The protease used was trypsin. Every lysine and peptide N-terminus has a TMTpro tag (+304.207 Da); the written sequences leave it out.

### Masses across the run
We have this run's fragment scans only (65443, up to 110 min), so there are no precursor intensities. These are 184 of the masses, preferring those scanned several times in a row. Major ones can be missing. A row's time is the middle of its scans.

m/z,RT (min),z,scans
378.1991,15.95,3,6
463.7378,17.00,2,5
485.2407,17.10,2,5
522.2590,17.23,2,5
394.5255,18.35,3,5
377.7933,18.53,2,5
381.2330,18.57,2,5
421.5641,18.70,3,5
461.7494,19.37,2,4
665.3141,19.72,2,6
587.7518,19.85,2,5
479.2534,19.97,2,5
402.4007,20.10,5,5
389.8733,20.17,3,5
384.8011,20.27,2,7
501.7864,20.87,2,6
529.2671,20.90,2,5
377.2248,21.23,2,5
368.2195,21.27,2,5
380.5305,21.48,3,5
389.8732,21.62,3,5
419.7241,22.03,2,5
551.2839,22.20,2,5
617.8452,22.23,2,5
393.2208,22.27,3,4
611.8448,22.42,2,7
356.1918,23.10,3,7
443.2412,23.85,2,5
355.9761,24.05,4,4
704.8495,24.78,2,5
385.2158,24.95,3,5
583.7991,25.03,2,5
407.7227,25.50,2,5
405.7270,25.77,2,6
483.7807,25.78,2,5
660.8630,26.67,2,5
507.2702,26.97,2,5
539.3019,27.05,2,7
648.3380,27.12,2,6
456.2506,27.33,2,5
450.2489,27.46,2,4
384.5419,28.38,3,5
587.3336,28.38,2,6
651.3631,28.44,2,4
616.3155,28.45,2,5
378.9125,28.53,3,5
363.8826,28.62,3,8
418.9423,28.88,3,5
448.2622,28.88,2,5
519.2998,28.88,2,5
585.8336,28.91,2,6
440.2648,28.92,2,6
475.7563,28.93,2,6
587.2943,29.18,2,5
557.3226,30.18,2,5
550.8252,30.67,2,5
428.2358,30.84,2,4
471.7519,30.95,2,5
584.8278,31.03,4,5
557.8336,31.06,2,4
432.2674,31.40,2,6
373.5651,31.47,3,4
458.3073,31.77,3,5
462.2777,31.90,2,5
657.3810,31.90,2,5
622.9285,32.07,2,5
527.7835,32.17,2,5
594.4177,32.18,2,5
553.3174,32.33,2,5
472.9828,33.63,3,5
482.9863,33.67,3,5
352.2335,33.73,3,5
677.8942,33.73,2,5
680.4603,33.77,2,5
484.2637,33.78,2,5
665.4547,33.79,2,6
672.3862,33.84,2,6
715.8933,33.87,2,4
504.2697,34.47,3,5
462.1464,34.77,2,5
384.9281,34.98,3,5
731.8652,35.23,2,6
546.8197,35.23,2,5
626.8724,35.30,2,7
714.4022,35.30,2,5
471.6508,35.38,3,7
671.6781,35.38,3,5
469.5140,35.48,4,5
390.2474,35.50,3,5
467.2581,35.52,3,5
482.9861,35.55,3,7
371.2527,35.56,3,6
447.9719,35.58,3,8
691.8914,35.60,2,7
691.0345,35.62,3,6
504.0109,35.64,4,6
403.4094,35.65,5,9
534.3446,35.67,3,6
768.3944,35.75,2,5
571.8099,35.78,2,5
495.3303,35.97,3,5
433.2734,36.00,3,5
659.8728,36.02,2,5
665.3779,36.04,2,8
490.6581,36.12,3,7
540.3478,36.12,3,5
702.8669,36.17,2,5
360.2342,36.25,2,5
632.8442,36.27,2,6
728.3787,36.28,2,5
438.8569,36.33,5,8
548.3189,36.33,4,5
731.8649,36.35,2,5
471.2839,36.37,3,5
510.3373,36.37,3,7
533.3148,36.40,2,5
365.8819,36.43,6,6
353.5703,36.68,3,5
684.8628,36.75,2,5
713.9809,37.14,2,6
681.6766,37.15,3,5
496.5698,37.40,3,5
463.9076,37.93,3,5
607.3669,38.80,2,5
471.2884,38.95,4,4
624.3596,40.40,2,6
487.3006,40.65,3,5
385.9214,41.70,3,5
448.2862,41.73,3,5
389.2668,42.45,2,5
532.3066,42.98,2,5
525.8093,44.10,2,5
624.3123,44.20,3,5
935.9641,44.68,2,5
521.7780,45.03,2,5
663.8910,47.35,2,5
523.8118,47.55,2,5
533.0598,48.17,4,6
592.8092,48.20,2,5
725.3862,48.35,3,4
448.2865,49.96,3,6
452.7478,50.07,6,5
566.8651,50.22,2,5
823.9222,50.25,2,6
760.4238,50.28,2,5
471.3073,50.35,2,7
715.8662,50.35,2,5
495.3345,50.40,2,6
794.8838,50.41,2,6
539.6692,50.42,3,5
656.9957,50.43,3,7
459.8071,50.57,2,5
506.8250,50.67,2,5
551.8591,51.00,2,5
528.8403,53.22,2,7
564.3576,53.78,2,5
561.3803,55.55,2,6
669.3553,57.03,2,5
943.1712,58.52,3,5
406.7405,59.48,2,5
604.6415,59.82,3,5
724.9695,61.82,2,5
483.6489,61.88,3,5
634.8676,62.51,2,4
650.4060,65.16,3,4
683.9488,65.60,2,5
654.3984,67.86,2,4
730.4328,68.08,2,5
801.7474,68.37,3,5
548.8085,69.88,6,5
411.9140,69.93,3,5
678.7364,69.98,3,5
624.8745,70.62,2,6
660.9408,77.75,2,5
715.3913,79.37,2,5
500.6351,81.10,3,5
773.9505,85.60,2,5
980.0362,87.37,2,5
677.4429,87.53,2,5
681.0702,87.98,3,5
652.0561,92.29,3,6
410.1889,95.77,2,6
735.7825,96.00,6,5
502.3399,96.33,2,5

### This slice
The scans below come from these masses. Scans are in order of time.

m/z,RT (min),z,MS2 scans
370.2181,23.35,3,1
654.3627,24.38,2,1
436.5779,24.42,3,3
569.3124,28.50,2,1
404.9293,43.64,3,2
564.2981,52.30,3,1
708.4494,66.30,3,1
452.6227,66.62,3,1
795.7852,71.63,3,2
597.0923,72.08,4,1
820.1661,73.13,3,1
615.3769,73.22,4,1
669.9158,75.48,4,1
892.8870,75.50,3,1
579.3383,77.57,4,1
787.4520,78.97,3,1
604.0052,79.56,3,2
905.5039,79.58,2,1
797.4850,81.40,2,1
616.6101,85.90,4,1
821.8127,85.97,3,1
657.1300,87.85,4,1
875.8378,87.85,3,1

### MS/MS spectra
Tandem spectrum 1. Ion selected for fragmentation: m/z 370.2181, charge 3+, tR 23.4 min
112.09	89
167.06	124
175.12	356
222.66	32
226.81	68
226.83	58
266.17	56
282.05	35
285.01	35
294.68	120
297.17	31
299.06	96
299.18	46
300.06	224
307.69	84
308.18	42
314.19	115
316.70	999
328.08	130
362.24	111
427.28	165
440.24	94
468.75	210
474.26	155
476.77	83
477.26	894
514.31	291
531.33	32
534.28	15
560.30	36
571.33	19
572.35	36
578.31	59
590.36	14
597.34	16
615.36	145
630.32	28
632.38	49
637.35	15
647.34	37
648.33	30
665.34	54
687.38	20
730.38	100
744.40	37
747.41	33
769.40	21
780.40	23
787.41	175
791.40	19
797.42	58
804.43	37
Matched peaks: 175.12 y1; 222.66 y3(2+); 531.33 y4; 266.17 y4(2+); 632.38 y5; 316.70 y5(2+); 747.41 y6; 362.24 b1; 477.26 b2; 578.31 b3; 665.34 b4; 314.19 y2-NH3; 427.28 y3-NH3; 514.31 y4-NH3; 615.36 y5-NH3; 307.69 y5-H2O(2+); 308.18 y5-NH3(2+); 730.38 y6-NH3; 560.30 b3-H2O; 647.34 b4-H2O; 637.35 a4; 112.09 imm(R-NH3)
Putative IDs:
- GDTSIRR | confident

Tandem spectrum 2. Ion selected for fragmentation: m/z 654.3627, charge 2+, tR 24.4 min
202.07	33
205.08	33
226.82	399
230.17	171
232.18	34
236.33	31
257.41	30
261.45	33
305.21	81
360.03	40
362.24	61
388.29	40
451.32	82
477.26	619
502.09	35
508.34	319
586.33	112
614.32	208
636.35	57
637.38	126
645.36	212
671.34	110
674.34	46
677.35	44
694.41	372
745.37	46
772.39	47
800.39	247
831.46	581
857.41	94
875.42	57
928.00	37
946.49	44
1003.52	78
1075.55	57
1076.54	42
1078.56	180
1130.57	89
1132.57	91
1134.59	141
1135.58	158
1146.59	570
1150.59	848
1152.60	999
Matched peaks: 451.32 y1; 508.34 y2; 637.38 y3; 694.41 y4; 831.46 y5; 946.49 y6; 362.24 b1; 477.26 b2; 614.32 b3; 671.34 b4; 800.39 b5; 857.41 b6; 586.33 a3; 772.39 a5; 645.36 prec-H2O(2+); 305.21 cleaved tag
Putative IDs:
- GDHGEGK | confident

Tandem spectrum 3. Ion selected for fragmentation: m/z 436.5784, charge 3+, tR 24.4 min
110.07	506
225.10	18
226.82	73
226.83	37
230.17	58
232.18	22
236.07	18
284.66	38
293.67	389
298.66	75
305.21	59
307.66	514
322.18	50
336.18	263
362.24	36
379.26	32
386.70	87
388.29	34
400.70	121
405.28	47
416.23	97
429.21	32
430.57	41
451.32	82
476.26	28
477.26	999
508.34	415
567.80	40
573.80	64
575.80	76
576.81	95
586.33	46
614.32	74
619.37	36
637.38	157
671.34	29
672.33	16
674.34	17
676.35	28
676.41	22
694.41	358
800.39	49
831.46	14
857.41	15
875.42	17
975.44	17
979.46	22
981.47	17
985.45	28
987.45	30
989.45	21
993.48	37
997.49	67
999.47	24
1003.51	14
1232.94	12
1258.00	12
Same neutral mass as scan 2, at another charge and at about the same time. Shared peaks include that scan's b4, b5, b6, y1, y2, y3, y4 and y5.
Matched peaks: 451.32 y1; 508.34 y2; 637.38 y3; 694.41 y4; 831.46 y5; 416.23 y5(2+); 362.24 b1; 477.26 b2; 614.32 b3; 307.66 b3(2+); 671.34 b4; 336.18 b4(2+); 800.39 b5; 400.70 b5(2+); 857.41 b6; 429.21 b6(2+); 619.37 y3-H2O; 298.66 b3-H2O(2+); 586.33 a3; 430.57 prec-H2O(3+); 110.07 imm(H); 305.21 cleaved tag
Putative IDs:
- GDHGEGK | confident

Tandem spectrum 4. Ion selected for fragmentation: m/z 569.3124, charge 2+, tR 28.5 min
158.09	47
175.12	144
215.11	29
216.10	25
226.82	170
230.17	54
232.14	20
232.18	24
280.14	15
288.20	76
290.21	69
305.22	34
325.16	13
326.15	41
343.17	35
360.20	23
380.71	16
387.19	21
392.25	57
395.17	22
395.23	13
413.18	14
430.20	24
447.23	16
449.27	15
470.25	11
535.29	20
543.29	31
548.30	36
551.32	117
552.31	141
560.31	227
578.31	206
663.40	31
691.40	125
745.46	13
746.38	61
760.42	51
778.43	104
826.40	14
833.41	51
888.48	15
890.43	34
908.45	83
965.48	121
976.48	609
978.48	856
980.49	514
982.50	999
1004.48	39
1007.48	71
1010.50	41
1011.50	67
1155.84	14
Matched peaks: 175.12 y1; 232.14 y2; 360.20 y3; 447.23 y4; 560.31 y5; 746.38 y7; 392.25 b1; 449.27 b2; 578.31 b3; 691.40 b4; 778.43 b5; 158.09 y1-NH3; 215.11 y2-NH3; 343.17 y3-NH3; 430.20 y4-NH3; 543.29 y5-NH3; 760.42 b5-H2O; 888.48 b6-H2O; 663.40 a4; 387.19 internal-GELS; 305.22 cleaved tag
Putative IDs:
- SGELSQGR | confident

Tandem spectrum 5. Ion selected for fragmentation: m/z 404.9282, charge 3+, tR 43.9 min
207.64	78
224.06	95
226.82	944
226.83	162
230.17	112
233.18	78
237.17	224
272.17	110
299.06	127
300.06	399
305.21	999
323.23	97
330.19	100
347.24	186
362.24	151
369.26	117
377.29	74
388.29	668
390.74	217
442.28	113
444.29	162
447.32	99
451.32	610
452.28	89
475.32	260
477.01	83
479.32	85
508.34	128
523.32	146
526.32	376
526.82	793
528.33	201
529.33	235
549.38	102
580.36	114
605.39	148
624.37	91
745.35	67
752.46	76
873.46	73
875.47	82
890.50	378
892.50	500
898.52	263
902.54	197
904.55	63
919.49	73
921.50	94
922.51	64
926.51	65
Matched peaks: -
Putative IDs: no reliable match

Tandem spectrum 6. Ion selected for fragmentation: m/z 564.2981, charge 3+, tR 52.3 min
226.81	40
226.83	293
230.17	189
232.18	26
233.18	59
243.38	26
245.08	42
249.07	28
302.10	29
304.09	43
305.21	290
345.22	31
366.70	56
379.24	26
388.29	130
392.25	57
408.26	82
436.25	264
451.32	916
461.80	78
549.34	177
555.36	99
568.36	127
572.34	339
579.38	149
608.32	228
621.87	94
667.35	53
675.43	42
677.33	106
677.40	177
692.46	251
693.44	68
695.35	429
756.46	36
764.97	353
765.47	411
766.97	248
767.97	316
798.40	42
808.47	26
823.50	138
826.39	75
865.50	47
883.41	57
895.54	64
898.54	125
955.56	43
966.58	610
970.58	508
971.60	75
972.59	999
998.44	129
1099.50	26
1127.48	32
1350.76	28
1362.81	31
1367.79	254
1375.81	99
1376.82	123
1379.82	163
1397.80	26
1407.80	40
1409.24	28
Matched peaks: 451.32 y1; 693.44 y3; 808.47 y4; 865.50 y5; 392.25 b1; 608.32 b3; 695.35 b4; 826.39 b5; 883.41 b6; 998.44 b7; 1127.48 b8; 675.43 y3-H2O; 667.35 a4; 798.40 a5; 1099.50 a8; 302.10 internal-GDE; 304.09 internal-MGD; 305.21 cleaved tag
Putative IDs:
- STDSMGDELK | confident

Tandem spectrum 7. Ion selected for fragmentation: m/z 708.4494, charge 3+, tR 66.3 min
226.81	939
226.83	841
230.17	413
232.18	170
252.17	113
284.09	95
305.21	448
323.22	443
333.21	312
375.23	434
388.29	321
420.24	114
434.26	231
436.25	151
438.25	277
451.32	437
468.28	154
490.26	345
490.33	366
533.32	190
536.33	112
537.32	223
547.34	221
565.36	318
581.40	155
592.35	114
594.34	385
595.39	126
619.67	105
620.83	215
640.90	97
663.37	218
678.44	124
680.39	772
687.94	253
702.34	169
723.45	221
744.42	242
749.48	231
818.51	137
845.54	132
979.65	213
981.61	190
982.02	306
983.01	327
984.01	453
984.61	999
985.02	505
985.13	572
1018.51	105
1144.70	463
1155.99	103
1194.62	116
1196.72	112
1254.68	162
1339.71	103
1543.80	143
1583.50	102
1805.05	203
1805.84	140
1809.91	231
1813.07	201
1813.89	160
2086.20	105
Matched peaks: 451.32 y1; 565.36 y2; 678.44 y3; 749.48 y4; 1144.70 y8; 845.54 y10(2+); 434.26 b1; 547.34 b2; 979.65 b3; 490.33 b3(2+); 595.39 b5(2+); 687.94 b7(2+); 723.45 b8(2+); 305.21 cleaved tag
Putative IDs:
- ELKPLGQALNK | confident

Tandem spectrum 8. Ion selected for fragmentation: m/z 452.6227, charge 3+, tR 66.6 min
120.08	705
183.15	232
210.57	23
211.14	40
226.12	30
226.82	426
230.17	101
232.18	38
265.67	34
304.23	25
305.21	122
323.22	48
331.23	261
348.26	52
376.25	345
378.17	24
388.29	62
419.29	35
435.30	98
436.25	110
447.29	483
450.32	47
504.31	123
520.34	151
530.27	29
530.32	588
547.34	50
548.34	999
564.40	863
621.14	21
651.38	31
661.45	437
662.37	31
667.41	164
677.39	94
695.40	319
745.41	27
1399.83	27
Matched peaks: 564.40 y2; 661.45 y3; 331.23 y3(2+); 376.25 b1; 447.29 b2; 548.34 b3; 695.40 b4; 530.32 b3-H2O; 677.39 b4-H2O; 348.26 a1; 419.29 a2; 520.34 a3; 667.41 a4; 183.15 internal-PL-CO; 211.14 internal-PL; 120.08 imm(F); 305.21 cleaved tag
Putative IDs:
- AATFPLK | fairly confident

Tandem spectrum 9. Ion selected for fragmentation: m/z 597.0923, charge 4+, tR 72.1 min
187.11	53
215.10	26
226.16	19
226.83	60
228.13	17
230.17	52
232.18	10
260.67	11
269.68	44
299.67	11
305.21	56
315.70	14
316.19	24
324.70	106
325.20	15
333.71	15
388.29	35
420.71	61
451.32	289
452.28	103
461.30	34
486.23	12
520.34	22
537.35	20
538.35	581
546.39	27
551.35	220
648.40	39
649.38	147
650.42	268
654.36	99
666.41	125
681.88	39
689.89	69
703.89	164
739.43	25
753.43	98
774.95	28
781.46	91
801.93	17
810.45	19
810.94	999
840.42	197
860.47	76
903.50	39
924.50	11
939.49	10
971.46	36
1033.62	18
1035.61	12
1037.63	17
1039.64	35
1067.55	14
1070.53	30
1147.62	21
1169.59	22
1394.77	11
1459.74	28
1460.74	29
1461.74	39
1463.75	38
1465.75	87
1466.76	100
Matched peaks: 451.32 y1; 226.16 y1(2+); 538.35 y2; 269.68 y2(2+); 666.41 y3; 333.71 y3(2+); 452.28 b1; 551.35 b2; 650.42 b3; 781.46 b4; 654.36 b9(2+); 703.89 b10(2+); 753.43 b11(2+); 810.94 b12(2+); 860.47 b13(2+); 924.50 b14(2+); 520.34 y2-H2O; 260.67 y2-H2O(2+); 648.40 y3-H2O; 649.38 y3-NH3; 324.70 y3-H2O(2+); 801.93 b12-H2O(2+); 187.11 internal-VD-CO; 215.10 internal-VD; 228.13 internal-VQ; 305.21 cleaved tag
Putative IDs:
- FVVMPGRDTVVDVQSK | confident

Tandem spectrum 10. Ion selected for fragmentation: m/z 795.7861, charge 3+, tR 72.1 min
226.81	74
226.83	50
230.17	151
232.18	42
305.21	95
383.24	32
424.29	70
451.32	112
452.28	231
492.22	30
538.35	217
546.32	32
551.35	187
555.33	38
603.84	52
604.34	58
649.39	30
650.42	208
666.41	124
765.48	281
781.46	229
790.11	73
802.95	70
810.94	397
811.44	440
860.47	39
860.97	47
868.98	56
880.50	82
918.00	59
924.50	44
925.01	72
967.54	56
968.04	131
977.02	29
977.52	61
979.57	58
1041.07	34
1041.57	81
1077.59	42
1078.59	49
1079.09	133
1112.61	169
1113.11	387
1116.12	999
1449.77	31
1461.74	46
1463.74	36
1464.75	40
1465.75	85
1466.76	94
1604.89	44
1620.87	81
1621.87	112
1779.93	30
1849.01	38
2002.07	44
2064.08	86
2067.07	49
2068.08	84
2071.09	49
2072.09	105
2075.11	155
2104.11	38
Same neutral mass as scan 9, in a different charge state and at about the same time. Recurring here: scan 9's b3, b4, b12(2+), b13(2+), b14(2+), y1, y2 and y3.
Matched peaks: 451.32 y1; 538.35 y2; 666.41 y3; 765.48 y4; 880.50 y5; 979.57 y6; 1604.89 y12; 802.95 y12(2+); 918.00 y14(2+); 967.54 y15(2+); 452.28 b1; 551.35 b2; 650.42 b3; 781.46 b4; 546.32 b7(2+); 603.84 b8(2+); 1620.87 b12; 810.94 b12(2+); 860.47 b13(2+); 924.50 b14(2+); 649.39 y3-NH3; 424.29 a1; 790.11 prec-NH3(3+); 305.21 cleaved tag; 604.34 b8(2+) isotope; 811.44 b12(2+) isotope; 860.97 b13(2+) isotope; 925.01 b14(2+) isotope; 1621.87 b12 isotope
Putative IDs:
- FVVMPGRDTVVDVQSK | confident

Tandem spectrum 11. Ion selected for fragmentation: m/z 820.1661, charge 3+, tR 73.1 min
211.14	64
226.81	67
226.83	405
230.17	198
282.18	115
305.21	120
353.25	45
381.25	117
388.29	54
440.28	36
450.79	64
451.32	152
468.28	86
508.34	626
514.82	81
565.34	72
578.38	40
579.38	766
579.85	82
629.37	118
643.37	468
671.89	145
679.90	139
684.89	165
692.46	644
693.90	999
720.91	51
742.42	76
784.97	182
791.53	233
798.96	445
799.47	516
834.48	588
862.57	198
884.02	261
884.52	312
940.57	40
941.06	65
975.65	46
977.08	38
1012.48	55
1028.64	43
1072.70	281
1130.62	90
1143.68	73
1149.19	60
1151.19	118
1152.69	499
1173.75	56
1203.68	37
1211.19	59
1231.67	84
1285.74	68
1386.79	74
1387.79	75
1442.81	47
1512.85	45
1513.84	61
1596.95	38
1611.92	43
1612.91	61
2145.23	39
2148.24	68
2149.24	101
Matched peaks: 451.32 y1; 508.34 y2; 579.38 y3; 692.46 y4; 791.53 y5; 862.57 y6; 975.65 y7; 1072.70 y8; 1173.75 y9; 468.28 b1; 450.79 b2(2+); 1028.64 b3; 514.82 b3(2+); 1285.74 b5; 643.37 b5(2+); 1386.79 b6; 693.90 b6(2+); 742.42 b7(2+); 798.96 b8(2+); 834.48 b9(2+); 884.02 b10(2+); 940.57 b11(2+); 578.38 y9-H2O(2+); 684.89 b6-H2O(2+); 440.28 a1; 211.14 internal-PL; 282.18 internal-PLA; 381.25 internal-PLAV; 305.21 cleaved tag; 799.47 b8(2+) isotope; 884.52 b10(2+) isotope; 1387.79 b6 isotope
Putative IDs:
- YKQEQTPLAVIAGK | confident

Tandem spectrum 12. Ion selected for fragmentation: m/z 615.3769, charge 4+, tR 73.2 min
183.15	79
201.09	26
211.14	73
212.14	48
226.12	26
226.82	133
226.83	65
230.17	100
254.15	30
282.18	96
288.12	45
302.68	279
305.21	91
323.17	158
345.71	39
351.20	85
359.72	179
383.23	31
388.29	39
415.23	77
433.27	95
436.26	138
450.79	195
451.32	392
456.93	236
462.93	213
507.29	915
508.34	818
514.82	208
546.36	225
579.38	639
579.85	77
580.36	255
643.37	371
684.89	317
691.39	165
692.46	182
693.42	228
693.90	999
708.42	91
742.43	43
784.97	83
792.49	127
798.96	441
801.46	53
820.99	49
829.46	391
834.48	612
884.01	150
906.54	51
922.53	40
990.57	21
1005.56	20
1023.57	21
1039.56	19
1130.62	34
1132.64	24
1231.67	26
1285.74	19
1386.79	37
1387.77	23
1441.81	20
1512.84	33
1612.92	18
The same neutral mass as scan 11, at another charge and at about the same time. Recurring here: scan 11's b7(2+), b8(2+), b9(2+), b10(2+), y1, y2, y3 and y4.
Matched peaks: 451.32 y1; 508.34 y2; 579.38 y3; 692.46 y4; 450.79 b2(2+); 514.82 b3(2+); 1285.74 b5; 643.37 b5(2+); 1386.79 b6; 693.90 b6(2+); 742.43 b7(2+); 798.96 b8(2+); 834.48 b9(2+); 884.01 b10(2+); 684.89 b6-H2O(2+); 183.15 internal-PL-CO; 211.14 internal-PL; 282.18 internal-PLA; 383.23 internal-TPLA; 305.21 cleaved tag
Putative IDs:
- YKQEQTPLAVIAGK | confident

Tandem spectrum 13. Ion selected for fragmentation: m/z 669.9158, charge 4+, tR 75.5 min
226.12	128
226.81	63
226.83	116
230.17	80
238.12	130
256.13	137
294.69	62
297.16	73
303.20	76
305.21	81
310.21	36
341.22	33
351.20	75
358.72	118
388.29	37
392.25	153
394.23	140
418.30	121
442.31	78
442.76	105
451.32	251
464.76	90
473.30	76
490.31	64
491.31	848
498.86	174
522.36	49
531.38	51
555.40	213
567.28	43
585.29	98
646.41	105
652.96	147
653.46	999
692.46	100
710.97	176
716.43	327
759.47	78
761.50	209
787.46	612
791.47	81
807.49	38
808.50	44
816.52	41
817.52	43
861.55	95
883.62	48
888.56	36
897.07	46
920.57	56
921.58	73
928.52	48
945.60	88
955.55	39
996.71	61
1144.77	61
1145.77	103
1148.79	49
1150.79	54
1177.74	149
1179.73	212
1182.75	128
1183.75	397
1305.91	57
Matched peaks: 451.32 y1; 883.62 y2; 442.31 y2(2+); 996.71 y3; 498.86 y3(2+); 555.40 y4(2+); 1305.91 y6; 653.46 y6(2+); 710.97 y7(2+); 761.50 y8(2+); 861.55 y10(2+); 897.07 y11(2+); 945.60 y12(2+); 392.25 b1; 491.31 b2; 716.43 b4; 787.46 b5; 955.55 b7; 888.56 y11-NH3(2+); 473.30 b2-H2O; 759.47 a5; 226.12 internal-PQ; 238.12 internal-PAS-H2O; 256.13 internal-PAS; 297.16 internal-PQA; 310.21 internal-PVI; 585.29 internal-PASLTD; 305.21 cleaved tag
Putative IDs:
- SVPQAPASLTDPVILKK | confident

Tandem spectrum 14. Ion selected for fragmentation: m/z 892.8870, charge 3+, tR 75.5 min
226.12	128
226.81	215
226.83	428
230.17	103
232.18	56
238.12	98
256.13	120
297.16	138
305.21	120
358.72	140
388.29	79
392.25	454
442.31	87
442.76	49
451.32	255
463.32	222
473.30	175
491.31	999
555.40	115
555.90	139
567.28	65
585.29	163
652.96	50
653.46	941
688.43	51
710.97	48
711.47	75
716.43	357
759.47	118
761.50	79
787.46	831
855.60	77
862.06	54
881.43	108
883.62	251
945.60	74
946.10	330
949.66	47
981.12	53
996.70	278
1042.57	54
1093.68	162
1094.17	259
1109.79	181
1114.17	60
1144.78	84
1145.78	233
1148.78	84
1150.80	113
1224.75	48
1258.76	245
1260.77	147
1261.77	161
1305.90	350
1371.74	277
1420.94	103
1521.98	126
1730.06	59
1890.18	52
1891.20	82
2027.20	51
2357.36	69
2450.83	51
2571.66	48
Same neutral mass as scan 13, in a different charge state and at about the same time. The peaks in common include that scan's y2(2+), y3, y4(2+), y6, y6(2+), y7(2+), y8(2+) and y12(2+).
Matched peaks: 451.32 y1; 883.62 y2; 442.31 y2(2+); 996.70 y3; 1109.79 y4; 555.40 y4(2+); 1305.90 y6; 653.46 y6(2+); 1420.94 y7; 710.97 y7(2+); 1521.98 y8; 761.50 y8(2+); 1890.18 y12; 945.60 y12(2+); 981.12 y13(2+); 1093.68 y15(2+); 392.25 b1; 491.31 b2; 716.43 b4; 787.46 b5; 1042.57 b8; 1371.74 b11; 473.30 b2-H2O; 463.32 a2; 688.43 a4; 759.47 a5; 226.12 internal-PQ; 238.12 internal-PAS-H2O; 256.13 internal-PAS; 297.16 internal-PQA; 585.29 internal-PASLTD; 855.60 internal-PVILK; 305.21 cleaved tag; 555.90 y4(2+) isotope; 1094.17 y15(2+) isotope; 1891.20 y12 isotope
Putative IDs:
- SVPQAPASLTDPVILKK | confident

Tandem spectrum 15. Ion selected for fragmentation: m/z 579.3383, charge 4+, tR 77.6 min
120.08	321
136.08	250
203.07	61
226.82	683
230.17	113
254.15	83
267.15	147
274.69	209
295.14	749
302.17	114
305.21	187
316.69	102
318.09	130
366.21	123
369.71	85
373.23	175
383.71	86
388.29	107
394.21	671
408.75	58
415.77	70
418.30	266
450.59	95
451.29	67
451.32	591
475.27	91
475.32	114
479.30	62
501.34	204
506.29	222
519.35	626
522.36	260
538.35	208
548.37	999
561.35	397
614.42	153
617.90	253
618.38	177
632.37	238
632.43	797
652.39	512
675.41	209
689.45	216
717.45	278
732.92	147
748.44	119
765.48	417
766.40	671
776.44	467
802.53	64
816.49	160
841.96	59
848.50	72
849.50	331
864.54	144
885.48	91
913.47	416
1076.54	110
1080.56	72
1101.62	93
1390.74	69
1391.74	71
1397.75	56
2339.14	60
Matched peaks: 561.35 y7(2+); 617.90 y8(2+); 675.41 y9(2+); 732.92 y10(2+); 776.44 y11(2+); 841.96 y12(2+); 418.30 b1; 519.35 b2; 632.43 b3; 1080.56 b7; 501.34 b2-H2O; 614.42 b3-H2O; 318.09 internal-SDD; 305.21 cleaved tag
Putative IDs:
- LTLMSDDLTNVTVKR | confident
Likely interfering peptide: GSGPYFYLPK/3 at m/z 579.67, with 451.32 y1; 506.29 b3; 548.37 y2; 766.40 b5; 913.47 b6; 1076.54 b7

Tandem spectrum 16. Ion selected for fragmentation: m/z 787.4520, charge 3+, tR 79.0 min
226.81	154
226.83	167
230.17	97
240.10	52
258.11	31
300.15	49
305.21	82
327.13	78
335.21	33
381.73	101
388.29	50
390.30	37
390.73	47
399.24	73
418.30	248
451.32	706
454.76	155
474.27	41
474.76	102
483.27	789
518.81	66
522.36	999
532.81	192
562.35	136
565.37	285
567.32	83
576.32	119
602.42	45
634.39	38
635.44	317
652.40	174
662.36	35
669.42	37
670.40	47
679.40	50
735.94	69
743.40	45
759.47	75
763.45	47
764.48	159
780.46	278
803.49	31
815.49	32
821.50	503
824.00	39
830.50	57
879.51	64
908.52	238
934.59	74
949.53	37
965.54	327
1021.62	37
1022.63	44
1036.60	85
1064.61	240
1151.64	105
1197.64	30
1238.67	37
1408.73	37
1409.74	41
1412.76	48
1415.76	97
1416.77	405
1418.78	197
Matched peaks: 451.32 y1; 522.36 y2; 635.44 y3; 764.48 y4; 821.50 y5; 934.59 y6; 1021.62 y7; 418.30 b1; 565.37 b2; 652.40 b3; 780.46 b4; 908.52 b5; 965.54 b6; 1064.61 b7; 1151.64 b8; 1238.67 b9; 803.49 y5-H2O; 634.39 b3-H2O; 1408.73 b11-H2O; 390.30 a1; 300.15 internal-LGE; 305.21 cleaved tag; 1022.63 y7 isotope; 1409.74 b11-H2O isotope
Putative IDs:
- LFSQQGVSSTSLGEIAK | confident

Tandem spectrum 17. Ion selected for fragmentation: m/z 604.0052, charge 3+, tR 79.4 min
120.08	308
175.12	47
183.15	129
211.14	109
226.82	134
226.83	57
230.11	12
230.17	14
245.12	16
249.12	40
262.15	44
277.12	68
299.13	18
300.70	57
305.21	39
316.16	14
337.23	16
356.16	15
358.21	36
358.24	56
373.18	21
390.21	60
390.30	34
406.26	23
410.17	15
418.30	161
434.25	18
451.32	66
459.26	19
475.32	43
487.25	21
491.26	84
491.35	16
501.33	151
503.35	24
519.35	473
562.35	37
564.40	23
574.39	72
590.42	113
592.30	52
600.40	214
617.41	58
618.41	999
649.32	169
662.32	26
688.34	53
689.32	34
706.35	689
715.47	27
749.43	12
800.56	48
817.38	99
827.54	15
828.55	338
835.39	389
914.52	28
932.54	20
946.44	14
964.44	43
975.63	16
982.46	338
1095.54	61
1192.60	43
Matched peaks: 175.12 y1; 262.15 y2; 390.21 y3; 491.26 y4; 592.30 y5; 649.32 y6; 706.35 y7; 835.39 y8; 982.46 y9; 1095.54 y10; 1192.60 y11; 418.30 b1; 519.35 b2; 618.41 b3; 715.47 b4; 828.55 b5; 245.12 y2-NH3; 373.18 y3-NH3; 316.16 y6-H2O(2+); 688.34 y7-H2O; 689.32 y7-NH3; 817.38 y8-H2O; 964.44 y9-H2O; 501.33 b2-H2O; 600.40 b3-H2O; 390.30 a1; 491.35 a2; 590.42 a3; 800.56 a5; 183.15 internal-PL-CO; 211.14 internal-PL; 230.11 internal-TQ; 249.12 internal-FE-CO; 277.12 internal-FE; 358.21 internal-PLF; 487.25 internal-PLFE; 120.08 imm(F); 305.21 cleaved tag
Putative IDs:
- LTVPLFEGGTTQSR | confident

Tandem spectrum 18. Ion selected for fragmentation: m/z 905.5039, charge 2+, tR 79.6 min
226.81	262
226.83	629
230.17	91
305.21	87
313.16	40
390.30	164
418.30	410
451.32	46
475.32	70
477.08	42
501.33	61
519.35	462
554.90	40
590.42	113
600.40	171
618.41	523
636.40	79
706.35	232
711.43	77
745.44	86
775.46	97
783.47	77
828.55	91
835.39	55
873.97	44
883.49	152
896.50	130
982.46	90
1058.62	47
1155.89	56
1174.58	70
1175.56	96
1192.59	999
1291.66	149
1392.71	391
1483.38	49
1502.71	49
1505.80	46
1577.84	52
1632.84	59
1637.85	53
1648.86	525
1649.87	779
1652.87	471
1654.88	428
The same neutral mass as scan 17, at another charge and at about the same time. Recurring here: that scan's b1, b2, b3, b5, y7, y8, y9 and y11.
Matched peaks: 706.35 y7; 835.39 y8; 982.46 y9; 1192.59 y11; 1291.66 y12; 1392.71 y13; 418.30 b1; 519.35 b2; 618.41 b3; 828.55 b5; 1174.58 y11-H2O; 1175.56 y11-NH3; 501.33 b2-H2O; 600.40 b3-H2O; 390.30 a1; 590.42 a3; 896.50 prec-H2O(2+); 305.21 cleaved tag
Putative IDs:
- LTVPLFEGGTTQSR | fairly confident

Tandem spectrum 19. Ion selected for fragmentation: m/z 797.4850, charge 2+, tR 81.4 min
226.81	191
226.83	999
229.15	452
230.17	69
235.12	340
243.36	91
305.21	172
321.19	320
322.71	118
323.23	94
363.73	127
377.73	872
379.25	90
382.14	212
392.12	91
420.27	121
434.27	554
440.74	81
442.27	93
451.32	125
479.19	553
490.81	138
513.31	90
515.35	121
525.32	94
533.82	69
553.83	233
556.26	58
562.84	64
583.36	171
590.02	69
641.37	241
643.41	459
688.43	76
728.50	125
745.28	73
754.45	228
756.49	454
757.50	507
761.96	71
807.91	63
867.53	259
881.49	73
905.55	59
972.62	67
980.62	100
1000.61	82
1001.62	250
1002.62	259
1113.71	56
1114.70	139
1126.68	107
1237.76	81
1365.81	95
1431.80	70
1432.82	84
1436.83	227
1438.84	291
Matched peaks: 229.15 y2; 442.27 b1; 513.31 b2; 641.37 b3; 754.45 b4; 867.53 b5; 980.62 b6; 490.81 b6(2+); 562.84 b8(2+); 1237.76 b9; 1365.81 b10; 525.32 b7-H2O(2+); 553.83 b8-H2O(2+); 305.21 cleaved tag
Putative IDs:
- HAQILISGLQPL | confident

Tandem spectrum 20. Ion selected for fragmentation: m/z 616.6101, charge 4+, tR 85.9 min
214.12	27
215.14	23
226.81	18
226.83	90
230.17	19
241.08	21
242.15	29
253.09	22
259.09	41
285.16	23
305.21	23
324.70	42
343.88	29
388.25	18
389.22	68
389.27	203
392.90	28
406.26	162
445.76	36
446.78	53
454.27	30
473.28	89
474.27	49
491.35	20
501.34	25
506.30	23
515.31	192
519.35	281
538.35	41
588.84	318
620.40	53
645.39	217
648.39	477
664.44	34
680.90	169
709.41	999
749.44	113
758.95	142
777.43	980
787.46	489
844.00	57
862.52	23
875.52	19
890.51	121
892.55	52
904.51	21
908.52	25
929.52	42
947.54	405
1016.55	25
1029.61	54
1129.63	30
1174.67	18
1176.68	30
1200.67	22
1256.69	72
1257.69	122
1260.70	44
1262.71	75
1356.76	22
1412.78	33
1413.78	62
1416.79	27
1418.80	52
Matched peaks: 664.44 y3; 389.27 y4(2+); 892.55 y5; 446.78 y5(2+); 1029.61 y6; 515.31 y6(2+); 343.88 y6(3+); 1176.68 y7; 588.84 y7(2+); 392.90 y7(3+); 645.39 y8(2+); 680.90 y9(2+); 454.27 y9(3+); 709.41 y10(2+); 473.28 y10(3+); 758.95 y11(2+); 506.30 y11(3+); 787.46 y12(2+); 844.00 y13(2+); 908.52 y14(2+); 406.26 b1; 519.35 b2; 648.39 b3; 777.43 b4; 890.51 b5; 947.54 b6; 1174.67 b9; 875.52 y5-NH3; 501.34 b2-H2O; 929.52 b6-H2O; 1416.79 b11-H2O; 491.35 a2; 620.40 a3; 749.44 a4; 862.52 a5; 214.12 internal-GVG; 241.08 internal-EE-H2O; 242.15 internal-GAL; 253.09 internal-HD; 259.09 internal-EE; 285.16 internal-GVGA; 389.22 internal-GALF; 305.21 cleaved tag
Putative IDs:
- TLEELGVGALFHDIGKR | confident

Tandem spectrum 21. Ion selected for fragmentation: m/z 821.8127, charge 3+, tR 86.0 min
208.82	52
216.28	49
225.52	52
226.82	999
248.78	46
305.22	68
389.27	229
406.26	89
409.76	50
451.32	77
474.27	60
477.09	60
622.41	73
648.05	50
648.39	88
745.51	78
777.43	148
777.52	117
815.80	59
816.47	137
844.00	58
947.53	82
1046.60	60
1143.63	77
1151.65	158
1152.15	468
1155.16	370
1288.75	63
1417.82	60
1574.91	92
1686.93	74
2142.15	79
The same neutral mass as scan 20, in a different charge state and at about the same time. Recurring here: scan 20's b1, b3, b4, b6, y4(2+) and y13(2+).
Matched peaks: 777.52 y4; 389.27 y4(2+); 1417.82 y10; 844.00 y13(2+); 406.26 b1; 648.39 b3; 777.43 b4; 947.53 b6; 1046.60 b7; 815.80 prec-H2O(3+); 305.22 cleaved tag
Putative IDs:
- TLEELGVGALFHDIGKR | fairly confident

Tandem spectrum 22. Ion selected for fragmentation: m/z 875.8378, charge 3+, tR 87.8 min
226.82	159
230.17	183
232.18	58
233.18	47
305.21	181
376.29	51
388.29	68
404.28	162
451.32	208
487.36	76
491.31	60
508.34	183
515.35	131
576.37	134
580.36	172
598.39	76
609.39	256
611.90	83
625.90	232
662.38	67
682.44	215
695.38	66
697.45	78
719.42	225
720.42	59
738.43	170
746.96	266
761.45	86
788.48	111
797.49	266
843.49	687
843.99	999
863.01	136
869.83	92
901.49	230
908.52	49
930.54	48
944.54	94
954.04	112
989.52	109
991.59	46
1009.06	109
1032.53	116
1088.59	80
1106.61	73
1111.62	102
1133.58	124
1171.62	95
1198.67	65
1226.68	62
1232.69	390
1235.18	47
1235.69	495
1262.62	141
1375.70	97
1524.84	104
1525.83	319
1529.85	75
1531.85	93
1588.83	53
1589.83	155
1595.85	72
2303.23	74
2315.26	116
Matched peaks: 451.32 y1; 508.34 y2; 609.39 y3; 738.43 y4; 901.49 y5; 1032.53 y6; 1133.58 y7; 1262.62 y8; 1375.70 y9; 954.04 y11(2+); 1111.62 y14(2+); 404.28 b1; 491.31 b2; 719.42 b4; 576.37 b5(2+); 625.90 b6(2+); 682.44 b7(2+); 746.96 b8(2+); 797.49 b9(2+); 863.01 b10(2+); 944.54 b11(2+); 1009.06 b12(2+); 720.42 y4-H2O; 788.48 b9-H2O(2+); 376.29 a1; 869.83 prec-H2O(3+); 305.21 cleaved tag
Putative IDs:
- VSLDKVIETMYETGK | confident

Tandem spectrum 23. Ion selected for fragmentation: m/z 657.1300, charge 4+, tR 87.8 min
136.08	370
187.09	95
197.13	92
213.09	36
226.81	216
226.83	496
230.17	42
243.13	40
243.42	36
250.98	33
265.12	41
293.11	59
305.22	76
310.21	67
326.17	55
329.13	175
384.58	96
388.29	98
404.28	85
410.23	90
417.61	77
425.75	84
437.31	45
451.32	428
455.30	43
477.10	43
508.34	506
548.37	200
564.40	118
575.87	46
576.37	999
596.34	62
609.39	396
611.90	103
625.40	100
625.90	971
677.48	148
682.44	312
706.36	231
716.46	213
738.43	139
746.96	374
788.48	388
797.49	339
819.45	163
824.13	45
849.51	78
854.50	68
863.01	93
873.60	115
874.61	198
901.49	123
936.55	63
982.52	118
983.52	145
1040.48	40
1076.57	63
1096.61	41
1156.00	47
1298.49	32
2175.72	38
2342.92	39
The same neutral mass as scan 22, in a different charge state and at about the same time. Shared peaks include that scan's b8(2+), b9(2+), b10(2+), y1, y2, y3, y4 and y5.
Matched peaks: 451.32 y1; 508.34 y2; 609.39 y3; 738.43 y4; 901.49 y5; 404.28 b1; 576.37 b5(2+); 625.90 b6(2+); 682.44 b7(2+); 746.96 b8(2+); 797.49 b9(2+); 863.01 b10(2+); 788.48 b9-H2O(2+); 243.13 internal-IE; 265.12 internal-YE-CO; 293.11 internal-YE; 136.08 imm(Y); 305.22 cleaved tag
Putative IDs:
- VSLDKVIETMYETGK | confident

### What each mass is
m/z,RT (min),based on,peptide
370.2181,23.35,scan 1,GDTSIRR
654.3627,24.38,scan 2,GDHGEGK
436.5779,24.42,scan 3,GDHGEGK
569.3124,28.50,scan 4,SGELSQGR
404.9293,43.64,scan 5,unknown
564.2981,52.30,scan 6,STDSMGDELK
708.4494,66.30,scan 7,ELKPLGQALNK
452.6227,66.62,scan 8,AATFPLK
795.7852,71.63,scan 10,FVVMPGRDTVVDVQSK
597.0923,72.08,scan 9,FVVMPGRDTVVDVQSK
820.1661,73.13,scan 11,YKQEQTPLAVIAGK
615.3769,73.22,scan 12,YKQEQTPLAVIAGK
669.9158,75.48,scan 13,SVPQAPASLTDPVILKK
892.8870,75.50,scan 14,SVPQAPASLTDPVILKK
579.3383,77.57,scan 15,LTLMSDDLTNVTVKR
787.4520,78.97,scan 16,LFSQQGVSSTSLGEIAK
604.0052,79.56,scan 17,LTVPLFEGGTTQSR
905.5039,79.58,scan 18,LTVPLFEGGTTQSR
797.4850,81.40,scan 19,HAQILISGLQPL
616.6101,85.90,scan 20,TLEELGVGALFHDIGKR
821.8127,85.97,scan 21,TLEELGVGALFHDIGKR
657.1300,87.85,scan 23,VSLDKVIETMYETGK
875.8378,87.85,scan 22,VSLDKVIETMYETGK